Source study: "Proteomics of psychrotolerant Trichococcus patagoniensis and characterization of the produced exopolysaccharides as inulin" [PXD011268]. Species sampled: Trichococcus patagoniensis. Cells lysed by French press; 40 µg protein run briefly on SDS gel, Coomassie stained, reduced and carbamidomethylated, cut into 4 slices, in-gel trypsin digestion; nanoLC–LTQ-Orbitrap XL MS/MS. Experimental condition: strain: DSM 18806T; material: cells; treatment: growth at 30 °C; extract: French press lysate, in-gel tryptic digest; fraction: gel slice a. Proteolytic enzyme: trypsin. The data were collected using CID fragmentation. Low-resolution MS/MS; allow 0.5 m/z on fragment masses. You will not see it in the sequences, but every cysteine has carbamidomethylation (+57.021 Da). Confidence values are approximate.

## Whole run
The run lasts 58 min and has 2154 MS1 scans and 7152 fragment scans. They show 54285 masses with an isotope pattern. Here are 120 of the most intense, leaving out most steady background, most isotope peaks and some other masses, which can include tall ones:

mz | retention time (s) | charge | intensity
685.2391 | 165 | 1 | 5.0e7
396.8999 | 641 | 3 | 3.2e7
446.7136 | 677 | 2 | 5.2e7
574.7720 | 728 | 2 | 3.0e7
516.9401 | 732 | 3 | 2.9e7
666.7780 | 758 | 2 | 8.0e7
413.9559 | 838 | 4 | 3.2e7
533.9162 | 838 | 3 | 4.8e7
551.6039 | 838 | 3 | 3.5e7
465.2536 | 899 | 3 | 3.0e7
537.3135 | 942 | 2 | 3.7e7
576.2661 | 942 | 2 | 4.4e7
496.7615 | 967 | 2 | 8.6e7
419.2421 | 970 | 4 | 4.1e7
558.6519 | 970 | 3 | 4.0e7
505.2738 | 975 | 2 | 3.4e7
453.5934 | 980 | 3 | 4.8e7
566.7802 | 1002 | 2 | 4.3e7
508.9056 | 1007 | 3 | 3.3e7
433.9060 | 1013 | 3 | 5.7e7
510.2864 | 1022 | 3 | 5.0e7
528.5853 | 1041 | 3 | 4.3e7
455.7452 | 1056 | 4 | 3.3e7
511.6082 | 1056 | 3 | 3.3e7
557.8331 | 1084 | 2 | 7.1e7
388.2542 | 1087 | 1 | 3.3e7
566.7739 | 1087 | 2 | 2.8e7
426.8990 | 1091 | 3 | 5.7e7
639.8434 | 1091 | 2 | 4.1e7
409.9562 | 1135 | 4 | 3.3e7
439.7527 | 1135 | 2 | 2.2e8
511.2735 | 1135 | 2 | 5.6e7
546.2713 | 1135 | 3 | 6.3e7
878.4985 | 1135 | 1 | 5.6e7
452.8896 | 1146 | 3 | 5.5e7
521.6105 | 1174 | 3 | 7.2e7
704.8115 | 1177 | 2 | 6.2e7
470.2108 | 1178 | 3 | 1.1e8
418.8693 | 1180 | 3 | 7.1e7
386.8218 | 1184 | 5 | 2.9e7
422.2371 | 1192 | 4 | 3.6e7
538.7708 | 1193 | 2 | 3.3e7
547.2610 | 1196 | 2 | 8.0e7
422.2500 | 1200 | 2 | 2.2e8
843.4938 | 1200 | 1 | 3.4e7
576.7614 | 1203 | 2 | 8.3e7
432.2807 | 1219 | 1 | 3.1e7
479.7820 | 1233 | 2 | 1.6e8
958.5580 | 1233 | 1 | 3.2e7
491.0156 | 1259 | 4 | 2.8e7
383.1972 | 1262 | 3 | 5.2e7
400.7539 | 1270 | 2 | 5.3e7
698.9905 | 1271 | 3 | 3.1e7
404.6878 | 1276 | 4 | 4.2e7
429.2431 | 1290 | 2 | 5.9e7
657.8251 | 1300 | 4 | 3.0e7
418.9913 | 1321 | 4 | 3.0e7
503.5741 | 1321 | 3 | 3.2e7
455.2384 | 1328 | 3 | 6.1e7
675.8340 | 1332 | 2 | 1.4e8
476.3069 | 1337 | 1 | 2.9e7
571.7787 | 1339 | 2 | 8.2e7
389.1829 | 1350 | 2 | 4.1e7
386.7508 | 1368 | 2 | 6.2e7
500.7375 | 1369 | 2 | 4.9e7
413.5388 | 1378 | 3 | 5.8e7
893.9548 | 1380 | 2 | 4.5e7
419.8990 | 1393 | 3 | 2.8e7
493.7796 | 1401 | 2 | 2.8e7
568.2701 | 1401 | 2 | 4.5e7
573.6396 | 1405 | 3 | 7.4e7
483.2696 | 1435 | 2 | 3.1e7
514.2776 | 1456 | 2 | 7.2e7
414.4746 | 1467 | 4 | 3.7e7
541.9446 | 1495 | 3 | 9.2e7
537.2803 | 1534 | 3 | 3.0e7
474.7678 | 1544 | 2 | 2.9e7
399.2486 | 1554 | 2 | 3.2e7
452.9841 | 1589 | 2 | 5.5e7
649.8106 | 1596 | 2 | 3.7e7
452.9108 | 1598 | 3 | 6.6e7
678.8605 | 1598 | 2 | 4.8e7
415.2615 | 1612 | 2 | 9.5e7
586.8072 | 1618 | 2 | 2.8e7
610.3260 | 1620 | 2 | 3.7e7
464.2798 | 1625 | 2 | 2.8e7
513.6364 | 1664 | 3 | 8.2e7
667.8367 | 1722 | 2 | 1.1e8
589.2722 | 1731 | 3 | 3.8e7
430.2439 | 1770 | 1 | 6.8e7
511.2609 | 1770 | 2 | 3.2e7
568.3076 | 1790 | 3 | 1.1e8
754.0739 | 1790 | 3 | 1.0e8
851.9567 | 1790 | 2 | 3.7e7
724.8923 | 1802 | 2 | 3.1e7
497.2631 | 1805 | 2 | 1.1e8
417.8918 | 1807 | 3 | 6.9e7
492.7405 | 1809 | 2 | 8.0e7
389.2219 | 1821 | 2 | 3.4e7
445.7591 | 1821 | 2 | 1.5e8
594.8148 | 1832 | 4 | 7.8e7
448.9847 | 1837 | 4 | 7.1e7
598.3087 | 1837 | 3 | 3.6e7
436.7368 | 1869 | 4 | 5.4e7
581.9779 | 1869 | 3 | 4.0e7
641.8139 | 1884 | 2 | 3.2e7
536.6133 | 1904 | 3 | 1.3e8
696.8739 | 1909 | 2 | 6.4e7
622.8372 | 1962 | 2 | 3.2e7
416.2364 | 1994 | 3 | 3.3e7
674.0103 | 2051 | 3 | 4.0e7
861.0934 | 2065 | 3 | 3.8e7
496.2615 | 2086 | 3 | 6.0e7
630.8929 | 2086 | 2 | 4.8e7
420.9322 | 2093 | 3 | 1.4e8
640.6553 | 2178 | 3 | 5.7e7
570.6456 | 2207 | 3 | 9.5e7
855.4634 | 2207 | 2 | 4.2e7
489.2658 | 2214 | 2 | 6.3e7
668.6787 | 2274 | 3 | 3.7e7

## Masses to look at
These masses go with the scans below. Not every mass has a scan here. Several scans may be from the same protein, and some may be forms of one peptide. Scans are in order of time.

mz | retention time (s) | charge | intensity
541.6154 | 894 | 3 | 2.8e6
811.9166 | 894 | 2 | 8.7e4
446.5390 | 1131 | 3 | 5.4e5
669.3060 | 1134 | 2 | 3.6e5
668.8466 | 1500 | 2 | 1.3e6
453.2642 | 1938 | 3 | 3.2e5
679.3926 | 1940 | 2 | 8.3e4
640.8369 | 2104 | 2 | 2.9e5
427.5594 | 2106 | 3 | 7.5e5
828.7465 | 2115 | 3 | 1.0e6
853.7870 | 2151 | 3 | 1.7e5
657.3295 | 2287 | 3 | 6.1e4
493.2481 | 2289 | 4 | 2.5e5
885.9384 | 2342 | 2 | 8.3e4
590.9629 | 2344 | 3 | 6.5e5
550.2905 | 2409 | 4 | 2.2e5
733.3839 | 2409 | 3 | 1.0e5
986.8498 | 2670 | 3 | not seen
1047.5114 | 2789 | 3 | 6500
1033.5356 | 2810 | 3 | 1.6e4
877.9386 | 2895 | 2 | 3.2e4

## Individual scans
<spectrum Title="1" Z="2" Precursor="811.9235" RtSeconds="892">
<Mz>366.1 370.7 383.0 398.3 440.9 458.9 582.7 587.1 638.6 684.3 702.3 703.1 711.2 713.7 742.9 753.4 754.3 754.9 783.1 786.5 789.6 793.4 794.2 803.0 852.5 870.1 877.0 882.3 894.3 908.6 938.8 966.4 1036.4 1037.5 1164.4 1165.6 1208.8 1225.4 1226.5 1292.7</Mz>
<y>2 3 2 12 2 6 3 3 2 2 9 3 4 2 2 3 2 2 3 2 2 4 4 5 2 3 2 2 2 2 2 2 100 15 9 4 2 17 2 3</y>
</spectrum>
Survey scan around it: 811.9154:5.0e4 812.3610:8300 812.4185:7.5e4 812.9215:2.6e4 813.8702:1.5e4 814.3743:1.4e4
Fragment matches: 398.3: y4 | 753.4: y8 | 882.3: y9 +E | 1036.4: y11 +PG | 1164.4: y12 +K | 582.7: y12^2 | 458.9: b5 | 587.1: b6 +K | 684.3: b7 +P | 870.1: b9 +GE | 1225.4: b13 | 966.4: b11-H2O | 702.3: y15-H2O^2 or y15-NH3^2 | 1037.5: y11 iso1 | 1165.6: y12 iso1 | 1226.5: b13 iso1
Ranking:
  MAQGAKPGEGGQLPGPK (99%)
From: Glutamate synthase (NADH) large subunit (C8U37_10539, A0A2T5IMV9)

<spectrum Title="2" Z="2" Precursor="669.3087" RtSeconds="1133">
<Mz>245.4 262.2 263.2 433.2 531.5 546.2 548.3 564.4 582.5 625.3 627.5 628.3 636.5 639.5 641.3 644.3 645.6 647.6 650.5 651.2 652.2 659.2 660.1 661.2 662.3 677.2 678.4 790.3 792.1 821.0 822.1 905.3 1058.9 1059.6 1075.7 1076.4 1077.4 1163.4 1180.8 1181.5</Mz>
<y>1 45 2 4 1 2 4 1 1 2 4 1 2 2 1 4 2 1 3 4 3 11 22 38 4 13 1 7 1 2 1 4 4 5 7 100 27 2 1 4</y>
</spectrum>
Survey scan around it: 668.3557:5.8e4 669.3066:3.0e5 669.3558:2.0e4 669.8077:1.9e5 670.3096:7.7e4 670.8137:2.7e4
Fragment matches: 262.2: y2 +SR | 548.3: y5 +NGD | 677.2: y6 +E | 905.3: y8 +LD | 1181.5: y10 +FE | 433.2: b3 +RFE | 546.2: b4 +L | 661.2: b5 +D | 790.3: b6 +E | 1076.4: b9 +NGD | 659.2: y6-H2O | 644.3: b5-NH3 | 662.3: b5 iso1 | 678.4: y6 iso1 | 1077.4: b9 iso1
Ranking:
  RFELDENGDSR (99%)
From: Glutamate synthase (NADH) large subunit (C8U37_10539, A0A2T5IMV9)

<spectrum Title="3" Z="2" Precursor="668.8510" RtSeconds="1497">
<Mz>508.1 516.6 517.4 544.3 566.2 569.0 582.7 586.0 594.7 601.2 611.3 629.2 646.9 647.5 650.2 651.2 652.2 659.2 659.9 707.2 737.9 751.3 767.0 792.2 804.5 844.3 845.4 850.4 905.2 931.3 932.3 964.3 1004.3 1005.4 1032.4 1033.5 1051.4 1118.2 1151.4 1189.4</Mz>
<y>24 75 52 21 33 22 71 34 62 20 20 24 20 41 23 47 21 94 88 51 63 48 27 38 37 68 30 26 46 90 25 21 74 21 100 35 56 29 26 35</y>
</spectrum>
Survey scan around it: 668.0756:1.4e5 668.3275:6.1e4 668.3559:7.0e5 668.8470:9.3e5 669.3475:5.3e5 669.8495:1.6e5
Fragment matches: 544.3: y5 | 707.2: y6 +Y | 844.3: y7 +H | 931.3: y8 +S | 1032.4: y9 +T | 516.6: y9^2 | 566.2: y10^2 +V | 594.7: y11^2 +G | 629.2: b6 | 792.2: b7 +Y | 905.2: b8 +L | 1004.3: b9 +V | 1189.4: b11 +NA | 601.2: a6 | 659.2: precursor-H2O^2 | 845.4: y7 iso1 | 932.3: y8 iso1 | 1005.4: b9 iso1 | 1033.5: y9 iso1
Ranking:
  FGVTSHYLVNAK as its M+1 isotope (90%)
From: Glutamate synthase (NADH) large subunit (C8U37_10539, A0A2T5IMV9)

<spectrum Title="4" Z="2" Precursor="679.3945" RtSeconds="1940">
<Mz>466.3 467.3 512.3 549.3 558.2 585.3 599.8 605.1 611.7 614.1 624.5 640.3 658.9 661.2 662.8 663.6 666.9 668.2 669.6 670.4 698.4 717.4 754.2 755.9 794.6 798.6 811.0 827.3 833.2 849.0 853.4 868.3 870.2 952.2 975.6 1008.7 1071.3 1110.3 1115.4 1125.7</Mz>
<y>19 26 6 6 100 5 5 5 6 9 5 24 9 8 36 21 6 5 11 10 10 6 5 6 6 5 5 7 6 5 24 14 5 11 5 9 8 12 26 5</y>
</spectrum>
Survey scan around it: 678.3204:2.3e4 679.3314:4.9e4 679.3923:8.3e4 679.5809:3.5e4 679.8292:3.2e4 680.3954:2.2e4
Fragment matches: 833.2: y7 | 1115.4: y10 +PGK | 558.2: y10^2 | 1110.3: b10
Ranking:
  LEPGKMLLIDTK (90%)
From: Glutamate synthase (NADH) large subunit (C8U37_10539, A0A2T5IMV9)

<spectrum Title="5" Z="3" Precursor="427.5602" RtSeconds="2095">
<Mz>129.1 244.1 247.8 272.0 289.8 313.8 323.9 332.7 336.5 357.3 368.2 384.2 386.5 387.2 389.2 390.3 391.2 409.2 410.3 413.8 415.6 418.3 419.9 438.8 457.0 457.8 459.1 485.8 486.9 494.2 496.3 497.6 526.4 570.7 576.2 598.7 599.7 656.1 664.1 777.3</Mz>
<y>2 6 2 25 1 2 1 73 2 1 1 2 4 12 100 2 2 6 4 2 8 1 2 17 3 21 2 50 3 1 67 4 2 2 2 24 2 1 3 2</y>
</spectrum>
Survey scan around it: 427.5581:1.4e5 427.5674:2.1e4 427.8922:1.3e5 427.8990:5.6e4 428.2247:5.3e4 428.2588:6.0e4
Fragment matches: 244.1: y2 +PK | 332.7: y6^2 | 389.2: y7^2 +L | 438.8: y8^2 +V | 496.3: y9^2 +D | 576.2: y10^2 +C | 129.1: y1-H2O | 272.0: b2-H2O | 387.2: b3-H2O
Ranking:
  ECDVLGIHLPK (99%)
From: Glutamate synthase (NADH) large subunit (C8U37_10539, A0A2T5IMV9)

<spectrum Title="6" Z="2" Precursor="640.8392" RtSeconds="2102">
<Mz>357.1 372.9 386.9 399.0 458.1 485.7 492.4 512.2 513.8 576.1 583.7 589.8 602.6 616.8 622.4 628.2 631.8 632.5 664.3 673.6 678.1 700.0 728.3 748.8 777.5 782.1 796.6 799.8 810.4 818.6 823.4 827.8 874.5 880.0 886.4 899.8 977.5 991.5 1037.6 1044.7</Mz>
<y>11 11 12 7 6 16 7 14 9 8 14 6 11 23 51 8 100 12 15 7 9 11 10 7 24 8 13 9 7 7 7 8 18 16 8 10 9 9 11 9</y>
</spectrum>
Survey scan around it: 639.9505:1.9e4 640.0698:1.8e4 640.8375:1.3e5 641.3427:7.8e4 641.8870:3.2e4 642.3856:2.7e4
Fragment matches: 357.1: y3 +LPK | 664.3: y6 +GIH | 777.5: y7 +L | 991.5: y9 +DV | 1037.6: b9 | 386.9: b3-H2O | 631.8: precursor-H2O^2
Ranking:
  ECDVLGIHLPK (98%)
From: Glutamate synthase (NADH) large subunit (C8U37_10539, A0A2T5IMV9)

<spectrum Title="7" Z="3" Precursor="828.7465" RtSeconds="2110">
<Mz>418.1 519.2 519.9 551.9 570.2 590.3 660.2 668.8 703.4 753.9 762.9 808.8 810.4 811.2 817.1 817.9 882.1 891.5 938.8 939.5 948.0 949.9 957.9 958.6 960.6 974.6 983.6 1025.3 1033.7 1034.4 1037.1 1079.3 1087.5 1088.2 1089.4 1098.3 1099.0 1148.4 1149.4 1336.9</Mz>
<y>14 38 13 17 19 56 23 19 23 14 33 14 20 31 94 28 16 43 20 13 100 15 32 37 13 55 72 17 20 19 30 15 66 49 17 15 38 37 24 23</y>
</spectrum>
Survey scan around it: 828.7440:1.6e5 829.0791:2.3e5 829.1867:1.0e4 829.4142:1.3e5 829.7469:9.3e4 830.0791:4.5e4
Fragment matches: 418.1: y3 +ENR | 519.2: y4 +T | 590.3: y5 +A | 703.4: y6 +I | 960.6: y8 +QE | 1148.4: y10 +GM | 957.9: y17^2 | 1037.1: y19^2 +GT | 1087.5: y20^2 +T | 570.2: b5 | 1336.9: b12 | 668.8: b12^2 | 762.9: b14^2 +GM | 891.5: b16^2 +QE | 948.0: b17^2 +I | 983.6: b18^2 +A | 1034.4: b19^2 +T | 1099.0: b20^2 +E | 753.9: b14-H2O^2 | 974.6: b18-H2O^2 | 939.5: b17-NH3^2 or b17-H2O^2 | 1149.4: y10 iso1
Ranking:
  YFTGTPTRIEGIGMQEIATENR (99%)
From: Glutamate synthase (NADH) large subunit (C8U37_10539, A0A2T5IMV9)

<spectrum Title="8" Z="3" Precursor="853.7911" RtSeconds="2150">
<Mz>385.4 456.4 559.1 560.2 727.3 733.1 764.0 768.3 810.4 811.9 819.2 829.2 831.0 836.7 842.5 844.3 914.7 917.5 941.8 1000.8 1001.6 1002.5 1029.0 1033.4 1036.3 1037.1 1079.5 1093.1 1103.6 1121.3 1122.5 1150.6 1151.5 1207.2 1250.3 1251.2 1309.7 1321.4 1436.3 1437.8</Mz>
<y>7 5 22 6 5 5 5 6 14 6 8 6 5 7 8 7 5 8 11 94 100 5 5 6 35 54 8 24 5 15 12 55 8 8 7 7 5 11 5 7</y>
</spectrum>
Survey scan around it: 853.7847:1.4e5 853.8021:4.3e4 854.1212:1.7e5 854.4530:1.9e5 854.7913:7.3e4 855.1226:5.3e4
Fragment matches: 1121.3: y9 | 1250.3: y10 +E | 811.9: y14^2 | 1000.8: y18^2 | 1036.3: y19^2 +A | 1093.1: y20^2 +I | 1150.6: y21^2 +D | 810.4: y22^3 +K | 559.1: b5 | 727.3: b7 +PA | 1309.7: b13 | 768.3: b15^2 +EP | 1079.5: b20^2 | 1207.2: b22^2 +QQ | 560.2: b5 iso1 | 1122.5: y9 iso1
Ranking:
  MKDIAPAPLTATVEPEELLHQQK (99%)
From: Glutamate synthase (NADH) large subunit (C8U37_10539, A0A2T5IMV9)

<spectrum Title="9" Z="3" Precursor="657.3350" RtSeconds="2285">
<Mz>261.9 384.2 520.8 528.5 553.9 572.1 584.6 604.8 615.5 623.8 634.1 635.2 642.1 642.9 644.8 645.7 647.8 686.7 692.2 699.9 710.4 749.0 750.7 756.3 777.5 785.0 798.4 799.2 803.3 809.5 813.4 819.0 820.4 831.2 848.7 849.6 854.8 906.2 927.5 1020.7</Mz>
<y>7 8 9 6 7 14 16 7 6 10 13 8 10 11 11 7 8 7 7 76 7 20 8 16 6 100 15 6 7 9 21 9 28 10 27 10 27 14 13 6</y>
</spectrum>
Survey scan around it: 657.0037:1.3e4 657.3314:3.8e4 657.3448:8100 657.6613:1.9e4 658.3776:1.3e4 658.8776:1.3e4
Fragment matches: 927.5: y7 | 520.8: y8^2 +I | 699.9: y11^2 +MVQ | 756.3: y12^2 +I | 785.0: y13^2 +G | 820.4: y14^2 +A | 848.7: y15^2 +G | 604.8: y16^3 +D | 623.8: y17^3 +G | 572.1: b7 | 854.8: b16^2 | 813.4: y6-NH3 | 384.2: b5-H2O
Ranking:
  TGDGAGIMVQIPHHFFSR (99%)
From: Glutamate synthase (NADH) large subunit (C8U37_10539, A0A2T5IMV9)

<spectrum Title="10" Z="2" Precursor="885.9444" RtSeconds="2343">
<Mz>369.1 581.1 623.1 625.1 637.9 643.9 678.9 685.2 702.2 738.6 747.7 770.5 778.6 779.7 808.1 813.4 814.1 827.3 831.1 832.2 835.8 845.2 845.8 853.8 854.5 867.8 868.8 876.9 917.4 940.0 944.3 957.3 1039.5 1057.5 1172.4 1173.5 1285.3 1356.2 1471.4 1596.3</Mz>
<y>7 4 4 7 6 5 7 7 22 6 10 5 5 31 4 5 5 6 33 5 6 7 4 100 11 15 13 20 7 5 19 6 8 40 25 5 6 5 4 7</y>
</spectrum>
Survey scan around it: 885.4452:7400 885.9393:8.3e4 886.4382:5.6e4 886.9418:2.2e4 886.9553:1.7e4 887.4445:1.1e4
Fragment matches: 702.2: y5 | 831.1: y6 +E | 944.3: y7 +L | 1057.5: y8 +L | 1172.4: y9 +D | 1285.3: y10 +L | 678.9: y11^2 +A | 1471.4: y12 +D | 779.7: y13^2 +S | 827.3: b8 | 685.2: y5-NH3 | 813.4: y6-H2O | 814.1: y6-NH3 | 1039.5: y8-H2O | 581.1: b6-H2O | 876.9: precursor-H2O^2 | 832.2: y6 iso1 | 1173.5: y9 iso1
Ranking:
  LVSDALDLLENM(ox)EHR (99%)
From: Glutamate synthase (NADH) large subunit (C8U37_10539, A0A2T5IMV9)

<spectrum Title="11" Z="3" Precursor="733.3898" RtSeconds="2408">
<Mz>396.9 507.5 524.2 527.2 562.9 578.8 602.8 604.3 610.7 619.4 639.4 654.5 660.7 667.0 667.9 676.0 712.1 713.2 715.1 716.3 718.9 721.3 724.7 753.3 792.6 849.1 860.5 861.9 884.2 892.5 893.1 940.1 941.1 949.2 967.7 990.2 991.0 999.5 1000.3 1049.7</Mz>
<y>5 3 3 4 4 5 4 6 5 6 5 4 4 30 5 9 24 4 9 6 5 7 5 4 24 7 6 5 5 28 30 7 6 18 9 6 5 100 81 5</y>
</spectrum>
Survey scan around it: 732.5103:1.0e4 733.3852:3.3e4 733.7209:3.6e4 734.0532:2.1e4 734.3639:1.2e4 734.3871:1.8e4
Fragment matches: 654.5: y11^2 | 792.6: y13^2 +LY | 849.1: y14^2 +L | 892.5: y15^2 +S | 949.2: y16^2 +L | 999.5: y17^2 +T | 667.0: y17^3
Ranking:
  TVTLSLLYRVEEDAKGM(ox)EK (90%)
From: Glutamate synthase (NADH) large subunit (C8U37_10539, A0A2T5IMV9)

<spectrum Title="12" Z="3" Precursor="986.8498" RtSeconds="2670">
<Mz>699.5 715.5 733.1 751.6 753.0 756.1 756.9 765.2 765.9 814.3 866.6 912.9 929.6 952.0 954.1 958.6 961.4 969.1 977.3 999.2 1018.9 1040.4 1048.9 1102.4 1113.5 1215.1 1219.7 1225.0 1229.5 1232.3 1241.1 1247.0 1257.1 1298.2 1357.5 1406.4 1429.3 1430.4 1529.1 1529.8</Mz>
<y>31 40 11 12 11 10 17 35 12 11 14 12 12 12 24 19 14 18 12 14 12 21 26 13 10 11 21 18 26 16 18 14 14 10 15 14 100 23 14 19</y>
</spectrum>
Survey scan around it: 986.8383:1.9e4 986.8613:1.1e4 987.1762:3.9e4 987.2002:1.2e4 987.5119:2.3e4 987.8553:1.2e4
Fragment matches: 961.4: y9 | 1219.7: y11 +EE | 715.5: y13^2 +PI | 1102.4: b9 | 1529.8: b13 | 765.2: b13^2 | 814.3: b14^2 +P | 1048.9: b18^2 | 1113.5: b19^2 +E | 1257.1: b22^2 +SAE | 1357.5: b24^2 +SI
Ranking:
  QLM(ox)QFKPNVQDAIPIEEVESAESIVK (90%)
From: Glutamate synthase (NADH) large subunit (C8U37_10539, A0A2T5IMV9)

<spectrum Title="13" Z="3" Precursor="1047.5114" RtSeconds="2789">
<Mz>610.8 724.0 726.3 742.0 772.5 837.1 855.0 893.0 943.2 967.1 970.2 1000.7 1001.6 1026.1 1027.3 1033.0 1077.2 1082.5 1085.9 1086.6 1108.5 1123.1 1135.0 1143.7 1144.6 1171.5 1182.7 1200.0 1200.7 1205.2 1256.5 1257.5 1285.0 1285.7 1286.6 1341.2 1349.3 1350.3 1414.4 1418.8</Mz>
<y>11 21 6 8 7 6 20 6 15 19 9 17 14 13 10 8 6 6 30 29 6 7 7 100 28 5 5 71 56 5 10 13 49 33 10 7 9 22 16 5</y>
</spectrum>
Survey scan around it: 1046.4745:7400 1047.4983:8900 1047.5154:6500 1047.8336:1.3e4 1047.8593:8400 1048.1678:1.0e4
Fragment matches: 1414.4: y13 | 1000.7: y19^2 | 1085.9: y21^2 +GL | 1143.7: y22^2 +D | 1200.0: y23^2 +L | 1256.5: y24^2 +L | 1285.0: y25^2 +G | 1349.3: y26^2 +E | 742.0: b7 | 970.2: b9 +LD | 837.1: b8-H2O | 855.0: b17-H2O^2 | 943.2: y18^2 or y27^3
Ranking:
  ELAEEGLLDGLDAEAAEANYIHAAVHGM(ox)SK (90%)
From: Glutamate synthase (NADH) large subunit (C8U37_10539, A0A2T5IMV9)

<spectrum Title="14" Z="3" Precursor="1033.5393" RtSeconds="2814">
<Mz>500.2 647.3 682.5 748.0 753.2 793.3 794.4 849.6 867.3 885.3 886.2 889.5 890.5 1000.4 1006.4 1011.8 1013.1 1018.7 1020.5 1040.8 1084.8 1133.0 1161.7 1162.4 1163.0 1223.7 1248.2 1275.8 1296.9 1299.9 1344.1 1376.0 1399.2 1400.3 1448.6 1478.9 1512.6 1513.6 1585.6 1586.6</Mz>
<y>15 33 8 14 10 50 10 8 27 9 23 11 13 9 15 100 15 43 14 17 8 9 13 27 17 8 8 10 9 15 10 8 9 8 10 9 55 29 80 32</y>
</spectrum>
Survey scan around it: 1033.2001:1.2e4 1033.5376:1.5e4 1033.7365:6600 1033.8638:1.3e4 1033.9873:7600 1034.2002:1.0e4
Fragment matches: 889.5: y8 | 1018.7: y9 +E | 1585.6: y14 | 793.3: y14^2 | 885.3: y16^2 +AI | 1162.4: y21^2 | 1299.9: y23^2 +FK | 1040.8: b18^2 | 1000.4: y9-H2O | 1586.6: y14 iso1
Ranking:
  QLMQFKPNVQDAIPIEEVESAESIVKR (90%)
From: Glutamate synthase (NADH) large subunit (C8U37_10539, A0A2T5IMV9)

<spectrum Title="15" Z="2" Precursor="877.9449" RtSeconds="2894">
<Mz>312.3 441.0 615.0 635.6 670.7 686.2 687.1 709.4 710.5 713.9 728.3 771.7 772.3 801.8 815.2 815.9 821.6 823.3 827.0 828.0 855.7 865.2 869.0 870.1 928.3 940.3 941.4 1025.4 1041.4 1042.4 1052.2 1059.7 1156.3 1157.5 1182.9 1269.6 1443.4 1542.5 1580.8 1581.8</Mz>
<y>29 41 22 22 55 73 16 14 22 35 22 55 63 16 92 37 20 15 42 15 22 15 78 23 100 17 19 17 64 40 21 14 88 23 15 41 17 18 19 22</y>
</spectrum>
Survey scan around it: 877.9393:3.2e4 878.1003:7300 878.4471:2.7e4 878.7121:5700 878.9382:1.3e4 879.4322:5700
Compared with scan 10, the neutral mass is about 16.00 Da lighter. Shifted by that mass: that scan's y5 to 686.2, y6 to 815.2, y7 to 928.3, y8 to 1041.4, y9 to 1156.3.
Fragment matches: 312.3: y2 +HR | 441.0: y3 +E | 686.2: y5 +NM | 815.2: y6 +E | 928.3: y7 +L | 1041.4: y8 +L | 1156.3: y9 +D | 1269.6: y10 +L | 635.6: y10^2 | 670.7: y11^2 +A | 728.3: y12^2 +D | 1542.5: y13 +S | 772.3: y13^2 | 821.6: y14^2 +V | 940.3: b9 | 1443.4: b13 | 1580.8: b14 +H | 869.0: precursor-H2O^2 | 687.1: y5 iso1 | 1042.4: y8 iso1 | 1157.5: y9 iso1 | 1581.8: b14 iso1
Ranking:
  LVSDALDLLENMEHR (99%)
From: Glutamate synthase (NADH) large subunit (C8U37_10539, A0A2T5IMV9)

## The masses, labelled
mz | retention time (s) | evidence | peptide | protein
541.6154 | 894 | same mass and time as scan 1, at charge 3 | MAQGAKPGEGGQLPGPK | Glutamate synthase (NADH) large subunit (A0A2T5IMV9)
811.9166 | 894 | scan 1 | MAQGAKPGEGGQLPGPK | Glutamate synthase (NADH) large subunit (A0A2T5IMV9)
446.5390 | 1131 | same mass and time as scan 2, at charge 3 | RFELDENGDSR | Glutamate synthase (NADH) large subunit (A0A2T5IMV9)
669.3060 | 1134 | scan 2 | RFELDENGDSR | Glutamate synthase (NADH) large subunit (A0A2T5IMV9)
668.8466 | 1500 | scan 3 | FGVTSHYLVNAK as its M+1 isotope | Glutamate synthase (NADH) large subunit (A0A2T5IMV9)
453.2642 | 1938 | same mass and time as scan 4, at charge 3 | LEPGKMLLIDTK | Glutamate synthase (NADH) large subunit (A0A2T5IMV9)
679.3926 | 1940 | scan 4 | LEPGKMLLIDTK | Glutamate synthase (NADH) large subunit (A0A2T5IMV9)
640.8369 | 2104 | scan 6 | ECDVLGIHLPK | Glutamate synthase (NADH) large subunit (A0A2T5IMV9)
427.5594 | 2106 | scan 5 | ECDVLGIHLPK | Glutamate synthase (NADH) large subunit (A0A2T5IMV9)
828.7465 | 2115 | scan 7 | YFTGTPTRIEGIGMQEIATENR | Glutamate synthase (NADH) large subunit (A0A2T5IMV9)
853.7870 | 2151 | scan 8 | MKDIAPAPLTATVEPEELLHQQK | Glutamate synthase (NADH) large subunit (A0A2T5IMV9)
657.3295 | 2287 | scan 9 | TGDGAGIMVQIPHHFFSR | Glutamate synthase (NADH) large subunit (A0A2T5IMV9)
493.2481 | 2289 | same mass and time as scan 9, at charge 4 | TGDGAGIMVQIPHHFFSR | Glutamate synthase (NADH) large subunit (A0A2T5IMV9)
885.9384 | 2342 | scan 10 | LVSDALDLLENM(ox)EHR | Glutamate synthase (NADH) large subunit (A0A2T5IMV9)
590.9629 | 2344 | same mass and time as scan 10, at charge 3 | LVSDALDLLENM(ox)EHR | Glutamate synthase (NADH) large subunit (A0A2T5IMV9)
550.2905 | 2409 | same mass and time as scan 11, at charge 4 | TVTLSLLYRVEEDAKGM(ox)EK | Glutamate synthase (NADH) large subunit (A0A2T5IMV9)
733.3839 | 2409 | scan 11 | TVTLSLLYRVEEDAKGM(ox)EK | Glutamate synthase (NADH) large subunit (A0A2T5IMV9)
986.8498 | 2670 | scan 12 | QLM(ox)QFKPNVQDAIPIEEVESAESIVK | Glutamate synthase (NADH) large subunit (A0A2T5IMV9)
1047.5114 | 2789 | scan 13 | ELAEEGLLDGLDAEAAEANYIHAAVHGM(ox)SK | Glutamate synthase (NADH) large subunit (A0A2T5IMV9)
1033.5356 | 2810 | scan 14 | QLMQFKPNVQDAIPIEEVESAESIVKR | Glutamate synthase (NADH) large subunit (A0A2T5IMV9)
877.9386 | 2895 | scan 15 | LVSDALDLLENMEHR | Glutamate synthase (NADH) large subunit (A0A2T5IMV9)

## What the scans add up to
- Scans 1, 2, 3, 4, 5, 6, 7, 8, 9, 10, 11, 12, 13, 14 and 15: 13 peptides of Glutamate synthase (NADH) large subunit (C8U37_10539, A0A2T5IMV9). These scans cover residues 38-52, 61-89, 409-420, 451-473, 589-607, 700-729, 761-782, 854-880, 921-931, 943-954 and 960-976 of its 1525 residues.